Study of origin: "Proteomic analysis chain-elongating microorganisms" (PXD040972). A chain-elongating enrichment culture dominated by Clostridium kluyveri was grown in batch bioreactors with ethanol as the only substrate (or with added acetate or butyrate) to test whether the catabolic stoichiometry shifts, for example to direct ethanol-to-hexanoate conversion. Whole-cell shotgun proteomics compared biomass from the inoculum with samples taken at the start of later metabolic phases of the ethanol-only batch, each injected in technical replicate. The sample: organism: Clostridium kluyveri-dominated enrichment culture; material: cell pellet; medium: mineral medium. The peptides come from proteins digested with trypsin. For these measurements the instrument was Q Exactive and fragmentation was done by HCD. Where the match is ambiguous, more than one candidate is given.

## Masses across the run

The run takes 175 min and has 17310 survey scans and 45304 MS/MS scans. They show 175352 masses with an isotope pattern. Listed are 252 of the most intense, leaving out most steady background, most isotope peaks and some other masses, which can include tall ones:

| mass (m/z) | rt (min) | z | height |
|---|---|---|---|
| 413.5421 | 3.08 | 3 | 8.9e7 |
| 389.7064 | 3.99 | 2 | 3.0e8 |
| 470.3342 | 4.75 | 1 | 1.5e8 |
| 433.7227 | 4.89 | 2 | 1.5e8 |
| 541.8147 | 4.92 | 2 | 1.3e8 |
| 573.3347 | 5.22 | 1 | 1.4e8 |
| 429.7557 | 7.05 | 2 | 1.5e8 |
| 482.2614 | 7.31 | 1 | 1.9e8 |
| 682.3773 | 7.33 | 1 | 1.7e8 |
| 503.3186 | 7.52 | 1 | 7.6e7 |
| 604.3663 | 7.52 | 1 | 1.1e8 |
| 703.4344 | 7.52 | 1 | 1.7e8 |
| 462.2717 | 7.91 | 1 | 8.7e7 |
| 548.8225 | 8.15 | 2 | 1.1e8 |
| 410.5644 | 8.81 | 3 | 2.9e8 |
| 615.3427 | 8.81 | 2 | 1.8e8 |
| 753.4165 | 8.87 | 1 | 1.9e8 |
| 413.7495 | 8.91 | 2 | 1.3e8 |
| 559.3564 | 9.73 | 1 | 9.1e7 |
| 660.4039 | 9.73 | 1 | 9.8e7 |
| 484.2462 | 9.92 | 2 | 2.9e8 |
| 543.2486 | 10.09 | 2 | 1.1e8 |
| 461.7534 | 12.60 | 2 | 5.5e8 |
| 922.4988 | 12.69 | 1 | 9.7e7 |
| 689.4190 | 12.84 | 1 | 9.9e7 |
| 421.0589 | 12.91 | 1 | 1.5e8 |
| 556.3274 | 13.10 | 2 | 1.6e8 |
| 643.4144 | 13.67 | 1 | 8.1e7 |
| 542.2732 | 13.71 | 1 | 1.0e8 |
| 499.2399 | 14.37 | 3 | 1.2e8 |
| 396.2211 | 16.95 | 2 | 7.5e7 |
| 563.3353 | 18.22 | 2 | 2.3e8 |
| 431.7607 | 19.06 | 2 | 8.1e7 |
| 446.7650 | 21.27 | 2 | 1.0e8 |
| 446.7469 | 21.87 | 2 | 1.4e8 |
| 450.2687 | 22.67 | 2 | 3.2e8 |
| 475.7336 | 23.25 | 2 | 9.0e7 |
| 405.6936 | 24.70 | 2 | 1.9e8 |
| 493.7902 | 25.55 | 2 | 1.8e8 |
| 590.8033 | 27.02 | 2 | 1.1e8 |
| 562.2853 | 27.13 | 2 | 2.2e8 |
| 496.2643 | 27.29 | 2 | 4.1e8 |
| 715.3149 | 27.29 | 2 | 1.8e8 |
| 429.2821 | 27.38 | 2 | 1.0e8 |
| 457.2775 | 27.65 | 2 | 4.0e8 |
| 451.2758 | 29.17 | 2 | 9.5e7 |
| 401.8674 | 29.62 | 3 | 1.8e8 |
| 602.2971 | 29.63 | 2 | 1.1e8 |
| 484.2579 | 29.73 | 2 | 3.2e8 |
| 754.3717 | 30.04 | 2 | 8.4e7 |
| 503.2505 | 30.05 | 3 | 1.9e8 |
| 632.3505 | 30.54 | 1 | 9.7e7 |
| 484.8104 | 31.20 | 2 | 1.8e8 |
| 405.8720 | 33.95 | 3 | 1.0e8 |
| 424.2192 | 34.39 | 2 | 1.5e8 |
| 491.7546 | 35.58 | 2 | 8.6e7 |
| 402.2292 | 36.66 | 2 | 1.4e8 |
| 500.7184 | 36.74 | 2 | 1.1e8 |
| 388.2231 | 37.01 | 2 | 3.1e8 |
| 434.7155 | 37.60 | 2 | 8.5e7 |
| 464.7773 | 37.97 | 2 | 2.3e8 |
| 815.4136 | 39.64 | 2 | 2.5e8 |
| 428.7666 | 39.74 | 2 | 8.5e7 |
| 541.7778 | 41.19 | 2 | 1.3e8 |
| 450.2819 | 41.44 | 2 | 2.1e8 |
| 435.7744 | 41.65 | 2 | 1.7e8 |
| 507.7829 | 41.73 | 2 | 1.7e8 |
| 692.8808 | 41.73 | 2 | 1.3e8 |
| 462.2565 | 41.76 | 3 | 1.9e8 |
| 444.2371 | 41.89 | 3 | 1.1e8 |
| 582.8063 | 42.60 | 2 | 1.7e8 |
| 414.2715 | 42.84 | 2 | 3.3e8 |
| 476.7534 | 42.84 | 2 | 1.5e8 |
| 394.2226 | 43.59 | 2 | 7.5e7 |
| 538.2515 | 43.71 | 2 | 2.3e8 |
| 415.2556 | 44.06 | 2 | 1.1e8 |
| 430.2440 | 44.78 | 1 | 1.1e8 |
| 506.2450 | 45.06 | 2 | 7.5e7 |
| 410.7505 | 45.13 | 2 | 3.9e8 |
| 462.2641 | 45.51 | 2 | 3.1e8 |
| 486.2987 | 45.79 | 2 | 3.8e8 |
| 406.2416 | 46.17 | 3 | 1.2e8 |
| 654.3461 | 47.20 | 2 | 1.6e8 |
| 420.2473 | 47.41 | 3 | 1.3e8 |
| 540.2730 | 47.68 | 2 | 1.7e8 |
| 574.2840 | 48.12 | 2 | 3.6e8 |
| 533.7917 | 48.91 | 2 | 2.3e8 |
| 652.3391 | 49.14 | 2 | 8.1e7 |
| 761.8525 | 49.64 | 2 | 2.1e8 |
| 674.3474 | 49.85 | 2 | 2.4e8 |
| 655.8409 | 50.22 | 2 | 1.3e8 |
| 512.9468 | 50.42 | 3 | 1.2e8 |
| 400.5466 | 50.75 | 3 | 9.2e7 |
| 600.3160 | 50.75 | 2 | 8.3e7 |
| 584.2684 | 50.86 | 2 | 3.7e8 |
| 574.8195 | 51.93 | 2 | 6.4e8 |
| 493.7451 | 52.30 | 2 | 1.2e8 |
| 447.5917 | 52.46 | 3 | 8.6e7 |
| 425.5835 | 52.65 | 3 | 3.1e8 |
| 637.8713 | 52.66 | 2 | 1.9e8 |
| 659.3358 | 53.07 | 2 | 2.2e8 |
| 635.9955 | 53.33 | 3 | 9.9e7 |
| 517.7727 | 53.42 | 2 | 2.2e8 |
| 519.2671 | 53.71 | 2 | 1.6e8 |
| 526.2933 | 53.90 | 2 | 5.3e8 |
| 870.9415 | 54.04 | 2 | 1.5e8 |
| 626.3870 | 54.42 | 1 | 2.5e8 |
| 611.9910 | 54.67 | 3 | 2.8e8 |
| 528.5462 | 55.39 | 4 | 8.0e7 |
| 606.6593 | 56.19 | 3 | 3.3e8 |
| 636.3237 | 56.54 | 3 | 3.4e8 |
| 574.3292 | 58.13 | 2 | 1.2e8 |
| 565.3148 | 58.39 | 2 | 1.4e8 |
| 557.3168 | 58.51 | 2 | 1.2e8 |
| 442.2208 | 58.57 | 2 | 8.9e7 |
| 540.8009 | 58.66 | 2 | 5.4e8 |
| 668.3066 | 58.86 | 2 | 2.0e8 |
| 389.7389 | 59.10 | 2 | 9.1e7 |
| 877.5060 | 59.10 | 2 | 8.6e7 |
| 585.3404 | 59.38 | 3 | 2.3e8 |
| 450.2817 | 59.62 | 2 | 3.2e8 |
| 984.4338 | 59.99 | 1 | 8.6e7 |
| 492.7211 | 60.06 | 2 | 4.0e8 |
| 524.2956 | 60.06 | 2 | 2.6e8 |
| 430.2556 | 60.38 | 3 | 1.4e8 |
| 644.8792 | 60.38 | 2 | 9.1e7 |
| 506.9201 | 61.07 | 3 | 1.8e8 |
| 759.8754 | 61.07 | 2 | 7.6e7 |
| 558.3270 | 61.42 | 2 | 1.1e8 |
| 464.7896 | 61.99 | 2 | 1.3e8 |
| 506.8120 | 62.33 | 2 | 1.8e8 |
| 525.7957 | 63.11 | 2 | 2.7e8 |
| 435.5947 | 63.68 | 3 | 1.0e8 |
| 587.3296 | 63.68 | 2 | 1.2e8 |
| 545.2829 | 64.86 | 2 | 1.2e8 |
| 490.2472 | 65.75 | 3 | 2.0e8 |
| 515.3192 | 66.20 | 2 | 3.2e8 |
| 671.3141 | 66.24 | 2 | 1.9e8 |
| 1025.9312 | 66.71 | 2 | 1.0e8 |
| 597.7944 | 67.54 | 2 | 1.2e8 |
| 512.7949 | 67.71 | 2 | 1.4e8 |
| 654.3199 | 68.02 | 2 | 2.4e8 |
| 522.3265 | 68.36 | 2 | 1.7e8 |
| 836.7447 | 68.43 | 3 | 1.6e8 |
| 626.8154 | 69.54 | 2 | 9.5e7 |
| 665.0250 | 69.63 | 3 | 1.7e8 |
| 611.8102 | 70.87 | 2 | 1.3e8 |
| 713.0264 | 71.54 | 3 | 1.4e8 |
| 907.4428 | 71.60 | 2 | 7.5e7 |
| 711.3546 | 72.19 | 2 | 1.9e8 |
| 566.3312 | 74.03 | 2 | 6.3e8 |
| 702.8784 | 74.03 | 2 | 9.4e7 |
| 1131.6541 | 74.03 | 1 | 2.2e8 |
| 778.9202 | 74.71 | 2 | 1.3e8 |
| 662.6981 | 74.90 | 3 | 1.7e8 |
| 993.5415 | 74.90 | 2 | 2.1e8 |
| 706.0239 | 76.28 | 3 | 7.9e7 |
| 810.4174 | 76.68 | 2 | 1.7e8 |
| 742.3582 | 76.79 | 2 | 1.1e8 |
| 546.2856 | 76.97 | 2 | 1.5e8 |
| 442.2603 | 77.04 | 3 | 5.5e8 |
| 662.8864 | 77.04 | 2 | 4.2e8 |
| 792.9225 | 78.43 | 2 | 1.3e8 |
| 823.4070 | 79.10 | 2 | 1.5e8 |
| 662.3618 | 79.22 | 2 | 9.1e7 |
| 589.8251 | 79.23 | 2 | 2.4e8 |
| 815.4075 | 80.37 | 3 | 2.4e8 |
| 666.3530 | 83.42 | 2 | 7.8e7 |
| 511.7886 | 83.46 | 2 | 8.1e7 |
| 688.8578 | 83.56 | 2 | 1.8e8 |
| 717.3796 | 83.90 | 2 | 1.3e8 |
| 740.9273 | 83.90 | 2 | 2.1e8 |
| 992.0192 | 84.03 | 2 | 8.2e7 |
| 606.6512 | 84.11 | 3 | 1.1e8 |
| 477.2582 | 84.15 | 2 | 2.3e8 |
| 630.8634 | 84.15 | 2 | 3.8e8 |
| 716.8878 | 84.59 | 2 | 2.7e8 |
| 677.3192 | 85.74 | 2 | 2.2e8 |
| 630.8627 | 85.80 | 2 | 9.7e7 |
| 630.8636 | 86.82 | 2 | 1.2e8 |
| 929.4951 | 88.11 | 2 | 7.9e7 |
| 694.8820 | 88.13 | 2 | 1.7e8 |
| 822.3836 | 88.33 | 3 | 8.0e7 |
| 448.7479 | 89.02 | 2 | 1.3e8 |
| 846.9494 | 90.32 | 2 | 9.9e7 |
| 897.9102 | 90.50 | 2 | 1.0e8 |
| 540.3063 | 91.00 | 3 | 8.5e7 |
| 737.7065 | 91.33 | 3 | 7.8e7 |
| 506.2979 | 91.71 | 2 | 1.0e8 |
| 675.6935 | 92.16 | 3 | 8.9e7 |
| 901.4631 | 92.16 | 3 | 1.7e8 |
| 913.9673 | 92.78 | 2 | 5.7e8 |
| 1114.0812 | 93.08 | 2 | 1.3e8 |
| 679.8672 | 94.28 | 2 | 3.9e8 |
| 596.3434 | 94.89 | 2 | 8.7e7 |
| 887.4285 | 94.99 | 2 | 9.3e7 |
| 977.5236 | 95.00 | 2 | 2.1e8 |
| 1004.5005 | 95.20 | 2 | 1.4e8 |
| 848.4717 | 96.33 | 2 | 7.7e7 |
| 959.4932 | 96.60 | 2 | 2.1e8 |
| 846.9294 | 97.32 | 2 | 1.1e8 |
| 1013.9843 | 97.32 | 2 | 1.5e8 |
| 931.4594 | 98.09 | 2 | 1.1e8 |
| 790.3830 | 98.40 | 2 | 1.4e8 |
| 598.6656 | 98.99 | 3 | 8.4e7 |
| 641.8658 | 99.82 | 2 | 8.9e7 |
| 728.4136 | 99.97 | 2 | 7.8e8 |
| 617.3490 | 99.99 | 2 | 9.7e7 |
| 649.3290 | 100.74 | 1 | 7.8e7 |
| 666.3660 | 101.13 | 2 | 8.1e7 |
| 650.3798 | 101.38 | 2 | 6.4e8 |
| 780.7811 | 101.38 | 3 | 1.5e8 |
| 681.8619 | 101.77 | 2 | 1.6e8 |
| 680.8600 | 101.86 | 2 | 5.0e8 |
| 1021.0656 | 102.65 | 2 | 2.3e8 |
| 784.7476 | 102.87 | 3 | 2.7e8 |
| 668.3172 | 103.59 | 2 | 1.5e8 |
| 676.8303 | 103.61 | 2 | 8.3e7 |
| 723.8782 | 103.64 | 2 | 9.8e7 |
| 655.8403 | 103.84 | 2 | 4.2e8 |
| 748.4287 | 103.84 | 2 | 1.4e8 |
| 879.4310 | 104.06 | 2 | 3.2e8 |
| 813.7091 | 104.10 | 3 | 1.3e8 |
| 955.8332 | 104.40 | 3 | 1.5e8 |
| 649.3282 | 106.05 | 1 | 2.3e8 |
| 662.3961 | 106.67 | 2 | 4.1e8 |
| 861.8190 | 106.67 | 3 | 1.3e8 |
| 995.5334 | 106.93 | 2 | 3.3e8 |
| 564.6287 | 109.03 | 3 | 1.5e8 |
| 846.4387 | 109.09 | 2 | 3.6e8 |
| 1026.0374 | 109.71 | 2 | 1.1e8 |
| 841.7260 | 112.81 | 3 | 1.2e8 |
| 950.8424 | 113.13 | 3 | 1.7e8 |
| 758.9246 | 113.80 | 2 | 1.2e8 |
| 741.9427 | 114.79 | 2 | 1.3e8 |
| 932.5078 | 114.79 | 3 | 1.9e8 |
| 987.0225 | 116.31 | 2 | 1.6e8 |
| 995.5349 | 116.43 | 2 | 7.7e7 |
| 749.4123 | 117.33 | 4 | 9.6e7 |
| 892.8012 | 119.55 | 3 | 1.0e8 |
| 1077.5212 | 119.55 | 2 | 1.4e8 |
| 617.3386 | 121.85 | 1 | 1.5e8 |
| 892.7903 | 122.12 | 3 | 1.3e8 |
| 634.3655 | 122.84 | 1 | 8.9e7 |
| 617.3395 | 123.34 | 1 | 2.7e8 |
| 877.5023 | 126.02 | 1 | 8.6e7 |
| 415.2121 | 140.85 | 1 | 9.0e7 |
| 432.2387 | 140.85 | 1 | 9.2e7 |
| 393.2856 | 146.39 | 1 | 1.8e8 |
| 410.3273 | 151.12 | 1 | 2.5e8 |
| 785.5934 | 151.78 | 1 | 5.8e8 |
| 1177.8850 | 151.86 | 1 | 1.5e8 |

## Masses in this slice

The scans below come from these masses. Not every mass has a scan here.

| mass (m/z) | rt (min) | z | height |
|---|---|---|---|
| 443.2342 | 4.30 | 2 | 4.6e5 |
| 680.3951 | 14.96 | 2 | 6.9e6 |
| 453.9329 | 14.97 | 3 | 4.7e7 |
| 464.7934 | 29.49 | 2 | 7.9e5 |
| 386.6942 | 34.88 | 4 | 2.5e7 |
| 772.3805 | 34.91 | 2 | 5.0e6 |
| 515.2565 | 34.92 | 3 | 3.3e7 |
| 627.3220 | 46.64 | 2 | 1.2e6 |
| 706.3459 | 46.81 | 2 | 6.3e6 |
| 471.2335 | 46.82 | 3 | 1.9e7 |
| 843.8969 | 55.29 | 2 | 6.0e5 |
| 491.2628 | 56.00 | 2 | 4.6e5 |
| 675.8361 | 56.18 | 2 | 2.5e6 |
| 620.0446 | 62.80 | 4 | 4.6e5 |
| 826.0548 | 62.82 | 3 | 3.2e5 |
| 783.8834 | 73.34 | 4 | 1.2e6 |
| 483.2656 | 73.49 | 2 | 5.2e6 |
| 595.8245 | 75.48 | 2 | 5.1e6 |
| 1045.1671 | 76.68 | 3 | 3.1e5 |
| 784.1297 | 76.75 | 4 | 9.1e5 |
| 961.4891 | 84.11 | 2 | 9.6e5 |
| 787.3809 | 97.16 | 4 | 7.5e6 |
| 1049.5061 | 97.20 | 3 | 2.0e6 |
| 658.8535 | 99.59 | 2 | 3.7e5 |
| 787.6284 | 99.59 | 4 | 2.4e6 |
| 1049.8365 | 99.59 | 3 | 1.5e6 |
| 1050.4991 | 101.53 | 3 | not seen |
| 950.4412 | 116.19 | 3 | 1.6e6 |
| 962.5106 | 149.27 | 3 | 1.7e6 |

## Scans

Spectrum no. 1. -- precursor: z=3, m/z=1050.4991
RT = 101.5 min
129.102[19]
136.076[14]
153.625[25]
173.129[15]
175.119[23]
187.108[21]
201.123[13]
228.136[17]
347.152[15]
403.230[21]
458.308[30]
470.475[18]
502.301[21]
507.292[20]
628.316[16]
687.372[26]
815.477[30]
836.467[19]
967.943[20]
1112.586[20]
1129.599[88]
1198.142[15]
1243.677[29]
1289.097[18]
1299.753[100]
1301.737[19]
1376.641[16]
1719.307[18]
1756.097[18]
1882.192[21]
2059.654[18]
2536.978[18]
Call: VTNTSALEFHIDTDEAN[Deamidated]AC[Carbamidomethyl]EIKNDALVR at M+2
Confidence in the match: weak, 40%
Could also be: VTN[Deamidated]TSALEFHIDTDEANAC[Carbamidomethyl]EIKNDALVR at M+2 (very weak, 15%); none of these (weak, 45%)
Fragment annotation under the best match: {"175.119": "y1+", "458.308": "y4+", "815.477": "y7+", "967.943": "y17++", "201.123": "b2+", "687.372": "b7+", "173.129": "a2+"}

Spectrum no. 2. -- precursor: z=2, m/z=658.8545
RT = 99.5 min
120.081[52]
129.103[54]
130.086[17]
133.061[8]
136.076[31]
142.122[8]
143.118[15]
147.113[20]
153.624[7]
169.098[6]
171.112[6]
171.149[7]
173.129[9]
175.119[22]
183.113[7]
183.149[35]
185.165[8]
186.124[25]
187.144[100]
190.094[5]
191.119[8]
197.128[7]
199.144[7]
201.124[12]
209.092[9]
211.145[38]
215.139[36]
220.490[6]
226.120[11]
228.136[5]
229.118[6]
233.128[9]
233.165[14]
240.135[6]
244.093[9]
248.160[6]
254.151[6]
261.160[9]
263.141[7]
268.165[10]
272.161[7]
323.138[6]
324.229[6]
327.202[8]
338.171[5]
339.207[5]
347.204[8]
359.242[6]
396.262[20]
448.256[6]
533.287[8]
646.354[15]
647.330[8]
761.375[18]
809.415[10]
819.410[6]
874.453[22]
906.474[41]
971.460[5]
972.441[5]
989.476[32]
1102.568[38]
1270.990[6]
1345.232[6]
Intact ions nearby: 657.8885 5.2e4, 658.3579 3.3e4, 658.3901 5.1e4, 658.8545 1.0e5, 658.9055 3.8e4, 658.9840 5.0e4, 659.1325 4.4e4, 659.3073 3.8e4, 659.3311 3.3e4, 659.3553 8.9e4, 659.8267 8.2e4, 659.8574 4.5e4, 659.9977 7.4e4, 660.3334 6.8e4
Call: TLLDLNNWTAR
Confidence in the match: very strong, 99%
Could also be: n/a
Fragment annotation: {"175.119": "y1+", "347.204": "y3+", "533.287": "y4+", "647.330": "y5+", "761.375": "y6+", "874.453": "y7+", "989.476": "y8+", "1102.568": "y9+", "215.139": "b2+", "971.460": "y8-H2O+", "972.441": "y8-NH3+", "197.128": "b2-H2O+", "187.144": "a2+"}

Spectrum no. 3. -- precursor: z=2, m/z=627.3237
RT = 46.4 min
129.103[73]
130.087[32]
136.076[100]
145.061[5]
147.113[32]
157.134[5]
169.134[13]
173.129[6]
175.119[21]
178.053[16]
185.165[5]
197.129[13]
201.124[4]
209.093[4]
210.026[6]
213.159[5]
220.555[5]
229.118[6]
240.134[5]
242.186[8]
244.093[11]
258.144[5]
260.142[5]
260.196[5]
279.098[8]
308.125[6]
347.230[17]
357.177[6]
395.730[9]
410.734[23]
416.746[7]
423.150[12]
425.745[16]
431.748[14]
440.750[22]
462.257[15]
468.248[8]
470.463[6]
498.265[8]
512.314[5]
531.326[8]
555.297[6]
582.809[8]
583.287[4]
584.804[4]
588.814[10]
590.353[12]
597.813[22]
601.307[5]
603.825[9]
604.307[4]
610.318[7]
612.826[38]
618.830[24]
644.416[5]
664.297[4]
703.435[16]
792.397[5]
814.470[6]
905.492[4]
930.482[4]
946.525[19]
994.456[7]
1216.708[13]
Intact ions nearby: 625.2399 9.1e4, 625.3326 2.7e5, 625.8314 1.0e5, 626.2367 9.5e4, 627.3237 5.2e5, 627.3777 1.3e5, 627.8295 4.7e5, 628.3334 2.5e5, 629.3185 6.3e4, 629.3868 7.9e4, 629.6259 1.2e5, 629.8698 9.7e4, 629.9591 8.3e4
Call: SGYDQLKDSLK
Confidence in the match: very strong, 99%
Could also be: n/a
Fragment annotation: {"147.113": "y1+", "260.196": "y2+", "347.230": "y3+", "462.257": "y4+", "590.353": "y5+", "703.435": "y6+", "946.525": "y8+", "555.297": "y9++", "145.061": "b2+", "308.125": "b3+", "423.150": "b4+", "664.297": "b6+", "792.397": "b7+", "994.456": "b9+", "129.103": "y1-H2O+", "130.087": "y1-NH3+", "242.186": "y2-H2O+", "814.470": "y7-NH3+", "357.177": "int. DQL", "136.076": "imm(Y)"}

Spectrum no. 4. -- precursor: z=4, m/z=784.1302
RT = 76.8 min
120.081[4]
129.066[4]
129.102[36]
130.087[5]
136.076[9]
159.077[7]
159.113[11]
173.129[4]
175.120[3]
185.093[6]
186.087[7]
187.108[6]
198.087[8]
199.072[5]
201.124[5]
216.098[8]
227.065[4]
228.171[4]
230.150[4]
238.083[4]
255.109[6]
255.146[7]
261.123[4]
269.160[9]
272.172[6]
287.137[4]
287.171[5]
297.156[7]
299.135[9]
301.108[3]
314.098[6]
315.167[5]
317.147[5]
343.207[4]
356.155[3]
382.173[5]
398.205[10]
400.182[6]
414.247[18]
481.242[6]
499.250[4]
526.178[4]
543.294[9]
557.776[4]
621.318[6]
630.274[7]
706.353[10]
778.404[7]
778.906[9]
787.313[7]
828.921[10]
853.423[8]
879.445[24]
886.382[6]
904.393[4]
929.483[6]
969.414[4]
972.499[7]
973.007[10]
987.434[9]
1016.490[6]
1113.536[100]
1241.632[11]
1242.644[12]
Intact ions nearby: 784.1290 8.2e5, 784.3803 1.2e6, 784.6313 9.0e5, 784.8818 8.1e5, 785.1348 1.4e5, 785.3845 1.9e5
Call: EN[Deamidated]SETKDVTGQSVTTGGTVKPYFYEAAPR
Confidence in the match: strong, 95%
Could also be: n/a
Fragment annotation: {"175.120": "y1+", "272.172": "y2+", "343.207": "y3+", "414.247": "y4+", "543.294": "y5+", "706.353": "y6+", "853.423": "y7+", "1016.490": "y8+", "1113.536": "y9+", "1241.632": "y10+", "621.318": "y10++", "778.404": "y14++", "828.921": "y15++", "879.445": "y16++", "972.499": "y18++", "904.393": "b8+", "255.146": "y2-NH3+", "227.065": "b2-H2O+", "314.098": "b3-H2O+", "787.313": "b7-H2O+", "886.382": "b8-H2O+", "987.434": "b9-H2O+", "630.274": "b12-H2O++", "159.077": "int. TG", "159.113": "int. SV-CO", "173.129": "int. VT-CO", "186.087": "int. GQ", "187.108": "int. SV", "198.087": "int. QS-H2O", "201.124": "int. VT", "216.098": "int. QS", "228.171": "int. VK", "230.150": "int. TK", "261.123": "int. PY", "287.137": "int. TGQ", "297.156": "int. QSV-H2O", "315.167": "int. QSV", "317.147": "int. TTGG", "120.081": "imm(F)", "136.076": "imm(Y)", "778.906": "y14++ M+1", "973.007": "y18++ M+1", "1242.644": "y10+ M+1"}

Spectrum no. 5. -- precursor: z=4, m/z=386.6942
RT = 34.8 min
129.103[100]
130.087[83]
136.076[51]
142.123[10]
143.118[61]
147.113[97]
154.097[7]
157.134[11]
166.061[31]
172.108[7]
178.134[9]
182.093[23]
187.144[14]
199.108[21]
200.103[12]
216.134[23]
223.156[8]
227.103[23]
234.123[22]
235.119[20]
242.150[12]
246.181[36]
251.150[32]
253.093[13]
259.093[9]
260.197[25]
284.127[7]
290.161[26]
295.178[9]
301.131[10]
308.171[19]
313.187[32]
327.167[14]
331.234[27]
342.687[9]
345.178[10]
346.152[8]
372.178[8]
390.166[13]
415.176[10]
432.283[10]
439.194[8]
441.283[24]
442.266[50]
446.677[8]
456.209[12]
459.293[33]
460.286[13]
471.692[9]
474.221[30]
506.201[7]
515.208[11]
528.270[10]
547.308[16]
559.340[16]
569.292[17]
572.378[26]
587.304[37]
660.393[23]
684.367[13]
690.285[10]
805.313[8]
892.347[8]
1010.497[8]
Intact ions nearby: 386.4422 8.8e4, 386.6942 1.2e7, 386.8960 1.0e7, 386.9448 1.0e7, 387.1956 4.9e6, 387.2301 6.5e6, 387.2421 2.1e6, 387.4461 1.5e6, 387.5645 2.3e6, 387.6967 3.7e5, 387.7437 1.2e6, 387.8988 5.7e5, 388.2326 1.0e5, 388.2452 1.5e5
Call: GIHPEYYHDSVVK
Confidence in the match: very strong, 99%
Could also be: n/a
Fragment annotation: {"147.113": "y1+", "246.181": "y2+", "432.283": "y4+", "547.308": "y5+", "684.367": "y6+", "342.687": "y6++", "1010.497": "y8+", "308.171": "b3+", "129.103": "y1-H2O+", "130.087": "y1-NH3+", "290.161": "b3-H2O+", "143.118": "a2+", "390.166": "int. PEY", "439.194": "int. HDSV", "690.285": "int. PEYYH", "805.313": "int. PEYYHD", "136.076": "imm(Y)"}

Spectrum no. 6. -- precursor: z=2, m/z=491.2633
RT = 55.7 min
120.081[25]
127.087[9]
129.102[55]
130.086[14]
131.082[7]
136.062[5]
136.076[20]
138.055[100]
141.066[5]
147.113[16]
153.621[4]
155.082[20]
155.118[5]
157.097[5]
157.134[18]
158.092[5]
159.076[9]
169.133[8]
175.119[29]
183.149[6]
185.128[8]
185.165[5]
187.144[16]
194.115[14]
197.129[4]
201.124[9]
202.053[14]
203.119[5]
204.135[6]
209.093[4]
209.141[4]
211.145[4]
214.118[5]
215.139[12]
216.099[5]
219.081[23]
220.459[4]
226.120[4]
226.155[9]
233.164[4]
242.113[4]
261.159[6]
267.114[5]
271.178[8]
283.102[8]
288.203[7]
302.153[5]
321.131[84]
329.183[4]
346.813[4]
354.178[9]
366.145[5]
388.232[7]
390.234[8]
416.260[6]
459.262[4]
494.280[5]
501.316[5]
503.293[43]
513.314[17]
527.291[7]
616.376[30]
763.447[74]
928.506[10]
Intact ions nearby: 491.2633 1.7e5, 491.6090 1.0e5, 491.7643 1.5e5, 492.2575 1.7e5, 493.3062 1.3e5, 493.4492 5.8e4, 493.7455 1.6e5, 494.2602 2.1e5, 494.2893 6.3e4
Call: AM[Oxidation]FLSQLR
Confidence in the match: very strong, 99%
Could also be: n/a
Fragment annotation: {"175.119": "y1+", "288.203": "y2+", "416.260": "y3+", "503.293": "y4+", "616.376": "y5+", "763.447": "y6+", "219.081": "b2+", "366.145": "b3+", "158.092": "y1-NH3+", "271.178": "y2-NH3+", "155.082": "b2-CH4SO+", "459.262": "precursor-CH4SO++", "329.183": "int. LSQ", "120.081": "imm(F)"}

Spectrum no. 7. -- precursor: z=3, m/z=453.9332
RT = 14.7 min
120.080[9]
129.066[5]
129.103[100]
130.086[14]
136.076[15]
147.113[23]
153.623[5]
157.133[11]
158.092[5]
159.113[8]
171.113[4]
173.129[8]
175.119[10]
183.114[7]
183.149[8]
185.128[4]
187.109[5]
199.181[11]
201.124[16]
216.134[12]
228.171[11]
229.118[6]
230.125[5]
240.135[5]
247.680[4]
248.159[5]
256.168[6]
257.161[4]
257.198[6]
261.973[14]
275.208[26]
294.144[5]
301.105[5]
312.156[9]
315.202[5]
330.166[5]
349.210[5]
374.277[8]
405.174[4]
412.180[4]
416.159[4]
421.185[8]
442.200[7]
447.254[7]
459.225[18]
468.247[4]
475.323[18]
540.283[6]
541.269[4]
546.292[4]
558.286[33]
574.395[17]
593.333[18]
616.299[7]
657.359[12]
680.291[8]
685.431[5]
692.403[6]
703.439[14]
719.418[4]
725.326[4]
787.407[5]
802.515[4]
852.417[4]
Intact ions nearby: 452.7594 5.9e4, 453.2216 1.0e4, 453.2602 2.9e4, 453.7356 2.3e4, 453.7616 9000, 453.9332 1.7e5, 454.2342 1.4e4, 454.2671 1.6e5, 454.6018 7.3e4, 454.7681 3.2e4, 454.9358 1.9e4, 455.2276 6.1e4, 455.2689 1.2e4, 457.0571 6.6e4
Call: KQSDVVEVTVKK
Confidence in the match: very strong, 99%
Could also be: n/a
Fragment annotation: {"147.113": "y1+", "275.208": "y2+", "374.277": "y3+", "475.323": "y4+", "574.395": "y5+", "703.439": "y6+", "802.515": "y7+", "257.161": "b2+", "459.225": "b4+", "558.286": "b5+", "657.359": "b6+", "129.103": "y1-H2O+", "130.086": "y1-NH3+", "257.198": "y2-H2O+", "685.431": "y6-H2O+", "240.135": "b2-NH3+", "120.080": "b2-H2O++", "442.200": "b4-NH3+", "540.283": "b5-H2O+", "541.269": "b5-NH3+", "312.156": "int. EVT-H2O", "330.166": "int. EVT"}

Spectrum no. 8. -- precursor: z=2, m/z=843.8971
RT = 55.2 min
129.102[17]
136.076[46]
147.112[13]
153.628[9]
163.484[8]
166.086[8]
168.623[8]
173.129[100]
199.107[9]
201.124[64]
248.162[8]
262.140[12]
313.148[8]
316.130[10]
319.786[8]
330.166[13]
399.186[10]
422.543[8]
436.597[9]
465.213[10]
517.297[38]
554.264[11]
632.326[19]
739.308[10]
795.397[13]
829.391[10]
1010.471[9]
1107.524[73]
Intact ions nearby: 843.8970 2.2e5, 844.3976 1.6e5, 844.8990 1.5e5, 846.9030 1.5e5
Call: TVESYPTNYN[Deamidated]GVVDK
Confidence in the match: very strong, 99%
Could also be: n/a
Fragment annotation: {"147.112": "y1+", "262.140": "y2+", "517.297": "y5+", "632.326": "y6+", "795.397": "y7+", "1010.471": "y9+", "1107.524": "y10+", "554.264": "y10++", "201.124": "b2+", "330.166": "b3+", "129.102": "y1-H2O+", "399.186": "b4-H2O+", "173.129": "a2+", "199.107": "int. PT", "313.148": "int. PTN", "136.076": "imm(Y)"}

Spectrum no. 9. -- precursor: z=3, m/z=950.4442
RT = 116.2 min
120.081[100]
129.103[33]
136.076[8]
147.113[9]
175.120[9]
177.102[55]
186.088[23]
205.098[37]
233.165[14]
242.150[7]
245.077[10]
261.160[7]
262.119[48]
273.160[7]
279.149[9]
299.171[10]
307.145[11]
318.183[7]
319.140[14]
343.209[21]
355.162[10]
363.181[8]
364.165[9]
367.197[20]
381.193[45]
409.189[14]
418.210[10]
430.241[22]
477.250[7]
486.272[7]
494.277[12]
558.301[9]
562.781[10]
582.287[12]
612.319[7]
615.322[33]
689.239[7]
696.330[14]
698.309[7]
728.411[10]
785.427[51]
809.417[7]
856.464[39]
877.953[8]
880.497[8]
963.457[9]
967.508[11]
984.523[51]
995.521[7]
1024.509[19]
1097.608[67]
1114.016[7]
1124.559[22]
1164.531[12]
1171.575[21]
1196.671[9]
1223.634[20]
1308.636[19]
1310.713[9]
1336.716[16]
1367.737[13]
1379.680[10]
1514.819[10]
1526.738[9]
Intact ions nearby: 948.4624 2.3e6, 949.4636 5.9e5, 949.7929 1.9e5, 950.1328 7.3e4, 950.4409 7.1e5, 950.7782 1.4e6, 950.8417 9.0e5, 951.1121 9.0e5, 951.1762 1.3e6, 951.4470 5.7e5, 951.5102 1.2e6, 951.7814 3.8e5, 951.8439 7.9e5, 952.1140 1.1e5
Call: GFGFITGEDGNDIFAHFSQINSQGYK
Confidence in the match: very strong, 99%
Could also be: n/a
Fragment annotation: {"147.113": "y1+", "367.197": "y3+", "582.287": "y5+", "696.330": "y6+", "809.417": "y7+", "1024.509": "y9+", "1171.575": "y10+", "1308.636": "y11+", "1379.680": "y12+", "1526.738": "y13+", "963.457": "y17++", "1114.016": "y20++", "1164.531": "y21++", "205.098": "b2+", "262.119": "b3+", "409.189": "b4+", "129.103": "y1-H2O+", "477.250": "y4-H2O+", "177.102": "a2+", "381.193": "a4+", "318.183": "int. GFI", "120.081": "imm(F)", "136.076": "imm(Y)"}
Probably co-isolated: ANVKPEQIDEVIFGNVIQAGLGQSPAR [z=3] - y1+ 175.120, b2+ 186.088, y3+ 343.209, y4+ 430.241, y5+ 558.301, y6+ 615.322, y7+ 728.411, y8+ 785.427, y9+ 856.464, y10+ 984.523, b9+ 995.521, y11+ 1097.608, b10+ 1124.559, y12+ 1196.671, b11+ 1223.634, y13+ 1310.713, b12+ 1336.716, y14+ 1367.737, y15+ 1514.819

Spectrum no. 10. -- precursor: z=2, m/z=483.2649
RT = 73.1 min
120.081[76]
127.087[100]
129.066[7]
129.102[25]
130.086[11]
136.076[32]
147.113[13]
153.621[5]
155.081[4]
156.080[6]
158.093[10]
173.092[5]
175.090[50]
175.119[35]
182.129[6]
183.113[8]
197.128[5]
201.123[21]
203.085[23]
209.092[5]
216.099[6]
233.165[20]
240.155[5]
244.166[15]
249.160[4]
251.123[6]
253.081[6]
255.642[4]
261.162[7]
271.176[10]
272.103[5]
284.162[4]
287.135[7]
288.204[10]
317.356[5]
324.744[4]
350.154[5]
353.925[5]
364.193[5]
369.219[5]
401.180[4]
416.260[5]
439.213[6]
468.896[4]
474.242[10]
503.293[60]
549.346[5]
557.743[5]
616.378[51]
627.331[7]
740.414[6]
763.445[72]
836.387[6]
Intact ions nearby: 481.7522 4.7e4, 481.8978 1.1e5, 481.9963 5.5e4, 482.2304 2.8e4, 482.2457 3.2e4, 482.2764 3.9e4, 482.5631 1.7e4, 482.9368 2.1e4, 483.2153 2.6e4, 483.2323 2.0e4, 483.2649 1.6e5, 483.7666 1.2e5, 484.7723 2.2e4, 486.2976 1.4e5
Against scan 6, the neutral mass is about 16.00 Da lighter. The peaks in common include scan 6's y1+, y2+, y3+, y4+, y5+ and y6+. Shifted by that mass: scan 6's b2+ to 203.085, b3+ to 350.154.
Call: AMFLSQLR
Confidence in the match: very strong, 99%
Could also be: n/a
Fragment annotation: {"175.119": "y1+", "288.204": "y2+", "416.260": "y3+", "503.293": "y4+", "616.378": "y5+", "763.445": "y6+", "203.085": "b2+", "350.154": "b3+", "158.093": "y1-NH3+", "271.176": "y2-NH3+", "175.090": "a2+", "183.113": "int. LS-H2O", "201.123": "int. LS", "216.099": "int. SQ", "233.165": "int. FL-CO", "261.162": "int. FL", "120.081": "imm(F)"}

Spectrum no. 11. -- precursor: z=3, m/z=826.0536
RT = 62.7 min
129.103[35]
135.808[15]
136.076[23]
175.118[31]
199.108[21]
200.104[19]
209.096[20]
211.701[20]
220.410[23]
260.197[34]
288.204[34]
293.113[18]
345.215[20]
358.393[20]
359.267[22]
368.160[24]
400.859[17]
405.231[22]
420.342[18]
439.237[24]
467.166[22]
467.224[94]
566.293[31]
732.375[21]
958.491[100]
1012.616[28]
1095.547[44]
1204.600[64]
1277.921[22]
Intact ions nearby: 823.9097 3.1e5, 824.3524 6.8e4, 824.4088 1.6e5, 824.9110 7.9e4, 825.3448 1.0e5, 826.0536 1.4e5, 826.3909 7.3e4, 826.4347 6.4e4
Call: AQEEHPEAEM[Oxidation]LVHPEVSEEIR at M+1
Confidence in the match: strong, 90%
Could also be: n/a
Fragment annotation: {"175.118": "y1+", "288.204": "y2+", "958.491": "y8+", "1095.547": "y9+", "200.104": "b2+"}

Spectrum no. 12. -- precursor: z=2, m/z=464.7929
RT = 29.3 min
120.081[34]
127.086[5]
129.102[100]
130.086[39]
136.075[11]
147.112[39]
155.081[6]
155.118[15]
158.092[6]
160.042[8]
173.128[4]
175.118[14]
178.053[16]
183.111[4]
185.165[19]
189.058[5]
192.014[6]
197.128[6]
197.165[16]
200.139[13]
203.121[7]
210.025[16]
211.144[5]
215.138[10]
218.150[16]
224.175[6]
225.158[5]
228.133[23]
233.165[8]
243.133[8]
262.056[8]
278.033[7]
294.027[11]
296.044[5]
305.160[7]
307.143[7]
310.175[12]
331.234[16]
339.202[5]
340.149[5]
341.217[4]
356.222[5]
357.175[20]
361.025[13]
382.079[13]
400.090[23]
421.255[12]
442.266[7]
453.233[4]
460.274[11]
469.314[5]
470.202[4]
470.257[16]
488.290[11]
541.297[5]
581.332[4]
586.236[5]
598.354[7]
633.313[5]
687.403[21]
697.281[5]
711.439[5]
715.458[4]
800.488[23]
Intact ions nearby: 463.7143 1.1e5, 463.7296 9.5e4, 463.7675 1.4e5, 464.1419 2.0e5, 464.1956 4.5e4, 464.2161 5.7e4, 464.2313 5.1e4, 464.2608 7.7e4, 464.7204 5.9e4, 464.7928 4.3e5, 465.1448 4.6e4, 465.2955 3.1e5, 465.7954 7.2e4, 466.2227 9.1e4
Call: KLNIELAK
Confidence in the match: very strong, 99%
Could also be: n/a
Fragment annotation: {"147.112": "y1+", "218.150": "y2+", "331.234": "y3+", "460.274": "y4+", "687.403": "y6+", "800.488": "y7+", "469.314": "b4+", "598.354": "b5+", "711.439": "b6+", "356.222": "b6++", "129.102": "y1-H2O+", "130.086": "y1-NH3+", "200.139": "y2-H2O+", "442.266": "y4-H2O+", "224.175": "b2-H2O+", "225.158": "b2-NH3+", "339.202": "b3-NH3+", "581.332": "b5-NH3+", "341.217": "int. LNI", "357.175": "int. NIE", "470.257": "int. LNIE"}

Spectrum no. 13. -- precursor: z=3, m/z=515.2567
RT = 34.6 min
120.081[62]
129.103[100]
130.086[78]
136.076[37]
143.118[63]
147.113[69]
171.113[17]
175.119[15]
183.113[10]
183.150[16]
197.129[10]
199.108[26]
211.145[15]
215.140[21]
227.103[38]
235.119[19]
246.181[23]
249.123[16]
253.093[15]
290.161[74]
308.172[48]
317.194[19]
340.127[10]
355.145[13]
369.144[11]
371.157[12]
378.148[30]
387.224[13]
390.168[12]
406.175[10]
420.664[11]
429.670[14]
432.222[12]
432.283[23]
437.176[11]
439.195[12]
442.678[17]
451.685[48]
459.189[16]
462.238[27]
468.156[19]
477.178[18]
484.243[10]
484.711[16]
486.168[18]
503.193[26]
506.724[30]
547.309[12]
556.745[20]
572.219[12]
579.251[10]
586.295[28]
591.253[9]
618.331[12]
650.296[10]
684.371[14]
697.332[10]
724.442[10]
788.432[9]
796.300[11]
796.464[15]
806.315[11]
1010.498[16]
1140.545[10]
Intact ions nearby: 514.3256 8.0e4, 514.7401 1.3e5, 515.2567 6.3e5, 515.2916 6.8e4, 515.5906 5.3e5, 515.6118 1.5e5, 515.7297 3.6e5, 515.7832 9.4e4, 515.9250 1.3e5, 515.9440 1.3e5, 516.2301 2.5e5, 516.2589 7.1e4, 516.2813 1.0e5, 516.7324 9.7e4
Same neutral mass as scan 5, in a different charge state and at about the same time. Recurring here: scan 5's b3+, y1+, y2+, y4+, y5+, y6+ and y8+.
Call: GIHPEYYHDSVVK
Confidence in the match: very strong, 99%
Could also be: n/a
Fragment annotation: {"147.113": "y1+", "246.181": "y2+", "432.283": "y4+", "547.309": "y5+", "684.371": "y6+", "1010.498": "y8+", "171.113": "b2+", "308.172": "b3+", "697.332": "b6+", "556.745": "b9++", "129.103": "y1-H2O+", "130.086": "y1-NH3+", "290.161": "b3-H2O+", "591.253": "b10-H2O++", "143.118": "a2+", "340.127": "int. HDS", "390.168": "int. PEY", "439.195": "int. HDSV", "503.193": "int. YHDS", "136.076": "imm(Y)"}

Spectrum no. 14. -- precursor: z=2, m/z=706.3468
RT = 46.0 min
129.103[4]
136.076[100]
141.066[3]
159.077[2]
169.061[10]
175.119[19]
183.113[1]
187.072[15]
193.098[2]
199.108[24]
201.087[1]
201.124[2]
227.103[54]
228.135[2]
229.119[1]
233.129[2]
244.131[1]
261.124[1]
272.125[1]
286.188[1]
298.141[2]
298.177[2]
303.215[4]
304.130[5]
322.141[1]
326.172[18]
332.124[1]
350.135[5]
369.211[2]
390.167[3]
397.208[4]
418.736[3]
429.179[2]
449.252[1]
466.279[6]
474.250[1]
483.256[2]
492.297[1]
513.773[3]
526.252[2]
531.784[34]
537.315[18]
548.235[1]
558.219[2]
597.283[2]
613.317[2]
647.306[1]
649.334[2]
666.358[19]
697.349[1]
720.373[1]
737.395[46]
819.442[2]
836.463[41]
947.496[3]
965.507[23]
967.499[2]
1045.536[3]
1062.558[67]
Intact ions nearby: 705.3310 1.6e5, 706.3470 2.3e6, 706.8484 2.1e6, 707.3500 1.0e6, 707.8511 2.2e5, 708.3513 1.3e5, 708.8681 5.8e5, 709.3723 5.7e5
Call: EGYPEVAEAYKR
Confidence in the match: very strong, 99%
Could also be: n/a
Fragment annotation: {"175.119": "y1+", "303.215": "y2+", "466.279": "y3+", "537.315": "y4+", "666.358": "y5+", "737.395": "y6+", "836.463": "y7+", "418.736": "y7++", "965.507": "y8+", "483.256": "y8++", "1062.558": "y9+", "531.784": "y9++", "613.317": "y10++", "187.072": "b2+", "350.135": "b3+", "286.188": "y2-NH3+", "449.252": "y3-NH3+", "649.334": "y5-NH3+", "720.373": "y6-NH3+", "819.442": "y7-NH3+", "947.496": "y8-H2O+", "474.250": "y8-H2O++", "1045.536": "y9-NH3+", "169.061": "b2-H2O+", "332.124": "b3-H2O+", "429.179": "b4-H2O+", "558.219": "b5-H2O+", "159.077": "a2+", "322.141": "a3+", "697.349": "precursor-H2O++", "199.108": "int. PE-CO", "201.087": "int. AE", "201.124": "int. EV-CO", "227.103": "int. PE", "229.119": "int. EV", "233.129": "int. YP-CO", "261.124": "int. YP", "272.125": "int. AEA", "326.172": "int. PEV", "390.167": "int. YPE", "397.208": "int. PEVA", "526.252": "int. PEVAE", "136.076": "imm(Y)"}

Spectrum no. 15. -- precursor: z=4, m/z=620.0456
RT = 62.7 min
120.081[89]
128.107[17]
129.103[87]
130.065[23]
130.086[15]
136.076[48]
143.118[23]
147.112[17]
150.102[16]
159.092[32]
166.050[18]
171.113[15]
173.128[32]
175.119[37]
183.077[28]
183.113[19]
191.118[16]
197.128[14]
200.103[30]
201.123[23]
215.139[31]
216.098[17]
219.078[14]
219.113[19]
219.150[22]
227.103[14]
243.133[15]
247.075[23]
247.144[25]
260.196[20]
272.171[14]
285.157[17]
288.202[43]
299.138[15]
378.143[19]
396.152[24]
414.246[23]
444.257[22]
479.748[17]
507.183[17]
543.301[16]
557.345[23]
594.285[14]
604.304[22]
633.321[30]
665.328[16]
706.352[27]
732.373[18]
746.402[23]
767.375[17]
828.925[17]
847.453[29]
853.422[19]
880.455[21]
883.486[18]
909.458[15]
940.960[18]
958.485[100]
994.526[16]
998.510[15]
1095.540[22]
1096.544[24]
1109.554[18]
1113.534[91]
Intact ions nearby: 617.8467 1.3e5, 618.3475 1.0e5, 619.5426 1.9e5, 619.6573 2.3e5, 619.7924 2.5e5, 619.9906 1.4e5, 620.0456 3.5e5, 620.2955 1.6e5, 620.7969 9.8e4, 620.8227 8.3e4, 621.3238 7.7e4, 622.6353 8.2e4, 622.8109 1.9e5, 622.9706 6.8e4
Call: AQEEHPEAEM[Oxidation]LVHPEVSEEIR at M+2
Confidence in the match: strong, 85%
Could also be: none of these (very weak, 15%)
Fragment annotation: {"175.119": "y1+", "288.202": "y2+", "633.321": "y5+", "958.485": "y8+", "479.748": "y8++", "1095.540": "y9+", "940.960": "y16++", "200.103": "b2+", "183.077": "b2-NH3+", "1096.544": "y9+ M+1"}

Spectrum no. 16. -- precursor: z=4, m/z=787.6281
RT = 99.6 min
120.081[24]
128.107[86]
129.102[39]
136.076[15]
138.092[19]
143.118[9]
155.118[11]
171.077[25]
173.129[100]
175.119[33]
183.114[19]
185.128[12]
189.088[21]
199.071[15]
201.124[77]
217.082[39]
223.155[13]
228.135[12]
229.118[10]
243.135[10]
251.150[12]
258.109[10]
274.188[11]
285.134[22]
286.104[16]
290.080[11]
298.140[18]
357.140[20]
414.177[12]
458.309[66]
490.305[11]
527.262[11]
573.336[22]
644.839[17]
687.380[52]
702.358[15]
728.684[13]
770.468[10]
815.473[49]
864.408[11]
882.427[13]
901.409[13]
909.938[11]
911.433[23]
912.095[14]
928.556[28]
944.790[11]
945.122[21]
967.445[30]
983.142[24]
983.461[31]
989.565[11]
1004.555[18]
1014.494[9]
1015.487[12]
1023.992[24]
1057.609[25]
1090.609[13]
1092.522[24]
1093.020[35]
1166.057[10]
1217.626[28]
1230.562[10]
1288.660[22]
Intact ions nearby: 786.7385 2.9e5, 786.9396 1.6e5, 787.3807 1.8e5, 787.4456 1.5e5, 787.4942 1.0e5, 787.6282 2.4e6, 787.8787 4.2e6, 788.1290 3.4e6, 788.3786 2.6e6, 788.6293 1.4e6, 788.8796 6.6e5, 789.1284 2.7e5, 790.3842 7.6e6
Call: VTN[Deamidated]TSALEFHIDTDEANAC[Carbamidomethyl]EIKNDALVR
Confidence in the match: strong, 85%
Could also be: VTNTSALEFHIDTDEANAC[Carbamidomethyl]EIKNDALVR at M+1 (very weak, 10%)
Fragment annotation under the best match: {"175.119": "y1+", "274.188": "y2+", "458.309": "y4+", "573.336": "y5+", "687.380": "y6+", "815.473": "y7+", "928.556": "y8+", "1057.609": "y9+", "1217.626": "y10+", "1288.660": "y11+", "644.839": "y11++", "909.938": "y16++", "967.445": "y17++", "1023.992": "y18++", "1092.522": "y19++", "728.684": "y19+++", "1166.057": "y20++", "944.790": "y25+++", "201.124": "b2+", "1015.487": "y18-NH3++", "183.114": "b2-H2O+", "298.140": "b3-H2O+", "173.129": "a2+", "171.077": "int. TS-H2O", "185.128": "int. AL", "189.088": "int. TS", "199.071": "int. TN[Deamidated]-H2O", "217.082": "int. TN[Deamidated]", "223.155": "int. HI-CO", "229.118": "int. ID", "243.135": "int. LE", "251.150": "int. HI", "285.134": "int. FH", "290.080": "int. C[Carbamidomethyl]E", "414.177": "int. EFH", "527.262": "int. LEFH", "120.081": "imm(F)", "945.122": "y25+++ M+1", "1093.020": "y19++ M+1"}

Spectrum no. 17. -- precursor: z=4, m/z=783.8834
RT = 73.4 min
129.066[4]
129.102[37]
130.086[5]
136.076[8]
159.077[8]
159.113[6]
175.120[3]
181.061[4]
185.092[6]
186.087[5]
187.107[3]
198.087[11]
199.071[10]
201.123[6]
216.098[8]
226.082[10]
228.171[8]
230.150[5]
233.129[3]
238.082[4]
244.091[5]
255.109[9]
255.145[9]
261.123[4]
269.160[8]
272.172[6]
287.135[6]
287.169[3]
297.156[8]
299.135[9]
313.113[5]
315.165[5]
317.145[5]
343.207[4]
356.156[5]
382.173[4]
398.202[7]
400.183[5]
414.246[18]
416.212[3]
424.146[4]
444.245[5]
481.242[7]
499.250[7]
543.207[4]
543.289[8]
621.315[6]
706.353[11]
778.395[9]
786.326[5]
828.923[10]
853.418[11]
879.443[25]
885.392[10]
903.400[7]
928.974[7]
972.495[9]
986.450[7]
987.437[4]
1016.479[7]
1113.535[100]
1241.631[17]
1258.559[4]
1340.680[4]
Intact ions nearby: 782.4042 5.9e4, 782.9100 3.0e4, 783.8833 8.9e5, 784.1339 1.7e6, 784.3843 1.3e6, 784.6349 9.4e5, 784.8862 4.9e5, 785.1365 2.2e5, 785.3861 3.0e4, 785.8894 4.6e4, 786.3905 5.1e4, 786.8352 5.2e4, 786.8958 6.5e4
Compared with scan 4, this peptide measures about 0.99 Da lighter. Shared peaks include scan 4's y8+, y9+, y10+, y10++, y14++, y15++, y16++ and y18++. Moved by the same mass: that scan's b8+ to 903.400.
Call: ENSETKDVTGQSVTTGGTVKPYFYEAAPR
Confidence in the match: very strong, 99%
Could also be: n/a
Fragment annotation: {"175.120": "y1+", "272.172": "y2+", "343.207": "y3+", "414.246": "y4+", "543.289": "y5+", "706.353": "y6+", "853.418": "y7+", "1016.479": "y8+", "1113.535": "y9+", "1241.631": "y10+", "621.315": "y10++", "1340.680": "y11+", "778.395": "y14++", "828.923": "y15++", "879.443": "y16++", "928.974": "y17++", "972.495": "y18++", "244.091": "b2+", "903.400": "b8+", "255.145": "y2-NH3+", "226.082": "b2-H2O+", "313.113": "b3-H2O+", "543.207": "b5-H2O+", "786.326": "b7-H2O+", "885.392": "b8-H2O+", "986.450": "b9-H2O+", "987.437": "b9-NH3+", "1258.559": "b12-H2O+", "216.098": "a2+", "159.077": "int. TG", "159.113": "int. SV-CO", "186.087": "int. GQ", "187.107": "int. SV", "201.123": "int. VT", "228.171": "int. VK", "230.150": "int. TK", "233.129": "int. PY-CO", "261.123": "int. PY", "287.135": "int. TGQ", "297.156": "int. QSV-H2O", "315.165": "int. QSV", "317.145": "int. TTGG", "416.212": "int. QSVT", "444.245": "int. TKDV", "136.076": "imm(Y)"}

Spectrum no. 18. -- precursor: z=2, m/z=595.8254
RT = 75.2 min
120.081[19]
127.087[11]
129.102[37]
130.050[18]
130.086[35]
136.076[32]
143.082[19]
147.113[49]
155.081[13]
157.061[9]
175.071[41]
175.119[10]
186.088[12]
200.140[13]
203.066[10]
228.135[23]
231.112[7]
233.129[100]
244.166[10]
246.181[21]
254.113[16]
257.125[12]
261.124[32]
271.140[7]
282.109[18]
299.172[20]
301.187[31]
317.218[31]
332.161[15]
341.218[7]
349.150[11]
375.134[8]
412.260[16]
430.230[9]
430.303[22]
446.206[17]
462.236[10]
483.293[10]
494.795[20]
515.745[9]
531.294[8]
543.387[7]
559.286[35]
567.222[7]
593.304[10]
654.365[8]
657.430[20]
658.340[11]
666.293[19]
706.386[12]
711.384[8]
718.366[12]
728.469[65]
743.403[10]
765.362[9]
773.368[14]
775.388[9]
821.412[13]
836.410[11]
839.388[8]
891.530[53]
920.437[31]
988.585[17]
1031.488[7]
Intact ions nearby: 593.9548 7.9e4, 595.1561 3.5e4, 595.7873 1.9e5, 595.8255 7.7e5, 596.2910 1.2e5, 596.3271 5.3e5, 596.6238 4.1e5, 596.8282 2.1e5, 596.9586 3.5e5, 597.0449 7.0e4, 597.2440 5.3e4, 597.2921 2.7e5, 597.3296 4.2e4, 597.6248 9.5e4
Call: DSPYANIIAVK
Confidence in the match: very strong, 99%
Could also be: n/a
Fragment annotation: {"147.113": "y1+", "246.181": "y2+", "317.218": "y3+", "430.303": "y4+", "543.387": "y5+", "657.430": "y6+", "728.469": "y7+", "891.530": "y8+", "988.585": "y9+", "494.795": "y9++", "203.066": "b2+", "129.102": "y1-H2O+", "130.086": "y1-NH3+", "282.109": "b3-H2O+", "175.071": "a2+", "299.172": "int. ANI", "332.161": "int. PYA", "341.218": "int. NII", "349.150": "int. YAN", "446.206": "int. PYAN", "462.236": "int. YANI", "559.286": "int. PYANI", "136.076": "imm(Y)"}

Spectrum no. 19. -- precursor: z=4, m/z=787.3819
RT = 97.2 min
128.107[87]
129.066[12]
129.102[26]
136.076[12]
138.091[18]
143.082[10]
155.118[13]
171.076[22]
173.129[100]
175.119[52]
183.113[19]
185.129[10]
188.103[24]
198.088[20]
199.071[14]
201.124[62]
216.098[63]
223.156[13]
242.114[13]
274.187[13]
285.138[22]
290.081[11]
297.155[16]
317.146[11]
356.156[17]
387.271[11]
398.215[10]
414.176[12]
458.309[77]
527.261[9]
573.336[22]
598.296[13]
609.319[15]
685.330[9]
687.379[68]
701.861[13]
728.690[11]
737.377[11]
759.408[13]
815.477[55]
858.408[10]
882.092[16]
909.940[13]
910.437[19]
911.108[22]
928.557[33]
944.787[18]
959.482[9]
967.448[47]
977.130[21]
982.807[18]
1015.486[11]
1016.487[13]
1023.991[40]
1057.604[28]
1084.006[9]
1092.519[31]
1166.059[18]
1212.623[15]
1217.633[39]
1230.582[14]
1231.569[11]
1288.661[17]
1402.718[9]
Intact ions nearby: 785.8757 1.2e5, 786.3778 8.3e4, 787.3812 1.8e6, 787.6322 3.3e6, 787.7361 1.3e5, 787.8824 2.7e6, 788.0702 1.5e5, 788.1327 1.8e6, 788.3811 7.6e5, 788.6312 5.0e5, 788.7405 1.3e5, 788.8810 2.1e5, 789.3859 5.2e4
Relative to scan 16, the neutral mass is about 0.98 Da lighter. The peaks in common include scan 16's y11+, y16++, y17++, y18++, y19++, y19+++, y20++ and y25+++.
Call: VTNTSALEFHIDTDEANAC[Carbamidomethyl]EIKNDALVR
Confidence in the match: very strong, 99%
Could also be: n/a
Fragment annotation: {"175.119": "y1+", "274.187": "y2+", "387.271": "y3+", "458.309": "y4+", "573.336": "y5+", "815.477": "y7+", "928.557": "y8+", "1057.604": "y9+", "1217.633": "y10+", "609.319": "y10++", "1288.661": "y11+", "1402.718": "y12+", "701.861": "y12++", "737.377": "y13++", "909.940": "y16++", "967.448": "y17++", "1023.991": "y18++", "1092.519": "y19++", "728.690": "y19+++", "1166.059": "y20++", "858.408": "y22+++", "882.092": "y23+++", "911.108": "y24+++", "944.787": "y25+++", "982.807": "y26+++", "1016.487": "y27+++", "201.124": "b2+", "1230.582": "b22++", "1015.486": "y18-NH3++", "1084.006": "y19-NH3++", "183.113": "b2-H2O+", "297.155": "b3-H2O+", "173.129": "a2+", "185.129": "int. AL", "188.103": "int. TN-CO", "198.088": "int. TN-H2O", "216.098": "int. TN", "290.081": "int. C[Carbamidomethyl]E", "317.146": "int. TNT", "414.176": "int. EFH", "527.261": "int. LEFH", "910.437": "y16++ M+1"}

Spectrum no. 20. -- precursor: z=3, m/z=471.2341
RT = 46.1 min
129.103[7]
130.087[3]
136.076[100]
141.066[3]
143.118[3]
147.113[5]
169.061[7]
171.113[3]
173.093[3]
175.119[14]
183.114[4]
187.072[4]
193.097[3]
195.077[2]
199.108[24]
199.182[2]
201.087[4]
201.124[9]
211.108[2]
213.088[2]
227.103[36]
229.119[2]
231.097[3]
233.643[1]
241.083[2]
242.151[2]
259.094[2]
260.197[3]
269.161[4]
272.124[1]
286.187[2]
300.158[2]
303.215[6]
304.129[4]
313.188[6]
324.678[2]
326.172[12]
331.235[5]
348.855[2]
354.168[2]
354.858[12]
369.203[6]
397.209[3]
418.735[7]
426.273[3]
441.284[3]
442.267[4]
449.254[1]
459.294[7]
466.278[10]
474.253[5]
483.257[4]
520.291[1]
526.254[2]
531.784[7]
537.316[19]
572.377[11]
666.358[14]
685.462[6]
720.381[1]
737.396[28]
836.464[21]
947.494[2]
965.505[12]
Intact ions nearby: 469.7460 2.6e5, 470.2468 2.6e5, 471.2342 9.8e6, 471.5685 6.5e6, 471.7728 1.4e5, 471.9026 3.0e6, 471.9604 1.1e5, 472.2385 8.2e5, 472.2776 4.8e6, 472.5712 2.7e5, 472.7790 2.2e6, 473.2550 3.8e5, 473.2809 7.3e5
The same neutral mass as scan 14, in a different charge state and at about the same time. The peaks in common include scan 14's y4+, y5+, y6+, y7+, y7++, y8+, y8++ and y9++.
Call: EGYPEVAEAYKR
Confidence in the match: very strong, 99%
Could also be: n/a
Fragment annotation: {"175.119": "y1+", "303.215": "y2+", "466.278": "y3+", "233.643": "y3++", "537.316": "y4+", "269.161": "y4++", "666.358": "y5+", "737.396": "y6+", "369.203": "y6++", "836.464": "y7+", "418.735": "y7++", "965.505": "y8+", "483.257": "y8++", "531.784": "y9++", "354.858": "y9+++", "187.072": "b2+", "286.187": "y2-NH3+", "449.254": "y3-NH3+", "520.291": "y4-NH3+", "324.678": "y5-H2O++", "947.494": "y8-H2O+", "474.253": "y8-H2O++", "169.061": "b2-H2O+", "143.118": "int. VA-CO", "171.113": "int. VA", "173.093": "int. AE-CO", "199.108": "int. PE-CO", "201.087": "int. AE", "201.124": "int. EV-CO", "211.108": "int. EV-H2O", "227.103": "int. PE", "229.119": "int. EV", "272.124": "int. AEA", "300.158": "int. EVA", "326.172": "int. PEV", "397.209": "int. PEVA", "526.254": "int. PEVAE", "136.076": "imm(Y)"}

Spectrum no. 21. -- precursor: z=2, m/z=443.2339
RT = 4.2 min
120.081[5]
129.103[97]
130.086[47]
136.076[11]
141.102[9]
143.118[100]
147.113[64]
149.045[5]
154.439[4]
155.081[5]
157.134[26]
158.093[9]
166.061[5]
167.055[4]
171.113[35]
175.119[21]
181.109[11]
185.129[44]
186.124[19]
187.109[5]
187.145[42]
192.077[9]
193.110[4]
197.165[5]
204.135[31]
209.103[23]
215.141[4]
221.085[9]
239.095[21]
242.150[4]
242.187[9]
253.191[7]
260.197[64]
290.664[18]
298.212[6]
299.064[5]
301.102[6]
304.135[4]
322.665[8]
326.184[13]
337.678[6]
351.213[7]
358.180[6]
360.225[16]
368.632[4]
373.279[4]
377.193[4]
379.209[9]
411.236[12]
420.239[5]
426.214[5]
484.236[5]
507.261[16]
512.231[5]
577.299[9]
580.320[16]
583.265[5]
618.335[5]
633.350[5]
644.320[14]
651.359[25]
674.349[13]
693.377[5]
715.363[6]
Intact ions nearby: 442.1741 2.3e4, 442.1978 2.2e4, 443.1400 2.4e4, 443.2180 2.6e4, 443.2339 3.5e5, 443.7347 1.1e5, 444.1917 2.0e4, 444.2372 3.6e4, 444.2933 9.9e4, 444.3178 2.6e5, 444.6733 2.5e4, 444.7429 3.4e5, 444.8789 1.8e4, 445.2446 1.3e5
Call: GLAHM[Oxidation]GVGK
Confidence in the match: very strong, 99%
Could also be: n/a
Fragment annotation: {"147.113": "y1+", "204.135": "y2+", "360.225": "y4+", "507.261": "y5+", "644.320": "y6+", "322.665": "y6++", "715.363": "y7+", "358.180": "y7++", "171.113": "b2+", "242.150": "b3+", "379.209": "b4+", "583.265": "b6+", "129.103": "y1-H2O+", "130.086": "y1-NH3+", "186.124": "y2-H2O+", "187.109": "y2-NH3+", "580.320": "y6-CH4SO+", "290.664": "y6-CH4SO++", "651.359": "y7-CH4SO+", "326.184": "y7-CH4SO++", "618.335": "b7-CH4SO+", "143.118": "a2+", "351.213": "a4+", "411.236": "precursor-CH4SO++", "304.135": "int. M[Oxidation]GV"}

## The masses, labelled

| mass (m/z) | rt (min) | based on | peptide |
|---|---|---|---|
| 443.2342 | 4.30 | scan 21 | GLAHM[Oxidation]GVGK |
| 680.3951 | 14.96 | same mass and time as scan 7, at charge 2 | KQSDVVEVTVKK |
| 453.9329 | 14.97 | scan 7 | KQSDVVEVTVKK |
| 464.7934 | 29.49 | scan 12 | KLNIELAK |
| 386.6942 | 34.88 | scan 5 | GIHPEYYHDSVVK |
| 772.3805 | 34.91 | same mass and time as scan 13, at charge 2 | GIHPEYYHDSVVK |
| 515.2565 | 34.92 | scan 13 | GIHPEYYHDSVVK |
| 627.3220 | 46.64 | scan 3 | SGYDQLKDSLK |
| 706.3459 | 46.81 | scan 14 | EGYPEVAEAYKR |
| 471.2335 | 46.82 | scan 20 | EGYPEVAEAYKR |
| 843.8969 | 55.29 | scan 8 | TVESYPTNYN[Deamidated]GVVDK |
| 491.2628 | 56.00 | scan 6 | AM[Oxidation]FLSQLR |
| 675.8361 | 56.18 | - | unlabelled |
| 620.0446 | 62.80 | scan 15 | AQEEHPEAEM[Oxidation]LVHPEVSEEIR at M+2 |
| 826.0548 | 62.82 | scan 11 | AQEEHPEAEM[Oxidation]LVHPEVSEEIR at M+1 |
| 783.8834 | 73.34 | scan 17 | ENSETKDVTGQSVTTGGTVKPYFYEAAPR |
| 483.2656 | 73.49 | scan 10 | AMFLSQLR |
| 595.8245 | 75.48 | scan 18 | DSPYANIIAVK |
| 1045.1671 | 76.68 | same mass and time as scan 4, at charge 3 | EN[Deamidated]SETKDVTGQSVTTGGTVKPYFYEAAPR |
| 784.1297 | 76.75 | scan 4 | EN[Deamidated]SETKDVTGQSVTTGGTVKPYFYEAAPR |
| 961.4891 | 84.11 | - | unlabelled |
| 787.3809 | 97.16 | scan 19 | VTNTSALEFHIDTDEANAC[Carbamidomethyl]EIKNDALVR |
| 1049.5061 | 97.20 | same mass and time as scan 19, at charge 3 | VTNTSALEFHIDTDEANAC[Carbamidomethyl]EIKNDALVR |
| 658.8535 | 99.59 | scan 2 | TLLDLNNWTAR |
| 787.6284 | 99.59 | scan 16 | VTN[Deamidated]TSALEFHIDTDEANAC[Carbamidomethyl]EIKNDALVR |
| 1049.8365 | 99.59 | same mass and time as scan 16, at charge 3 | VTN[Deamidated]TSALEFHIDTDEANAC[Carbamidomethyl]EIKNDALVR |
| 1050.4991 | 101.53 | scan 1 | VTNTSALEFHIDTDEAN[Deamidated]AC[Carbamidomethyl]EIKNDALVR at M+2 (only a guess) |
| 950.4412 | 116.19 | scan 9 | GFGFITGEDGNDIFAHFSQINSQGYK |
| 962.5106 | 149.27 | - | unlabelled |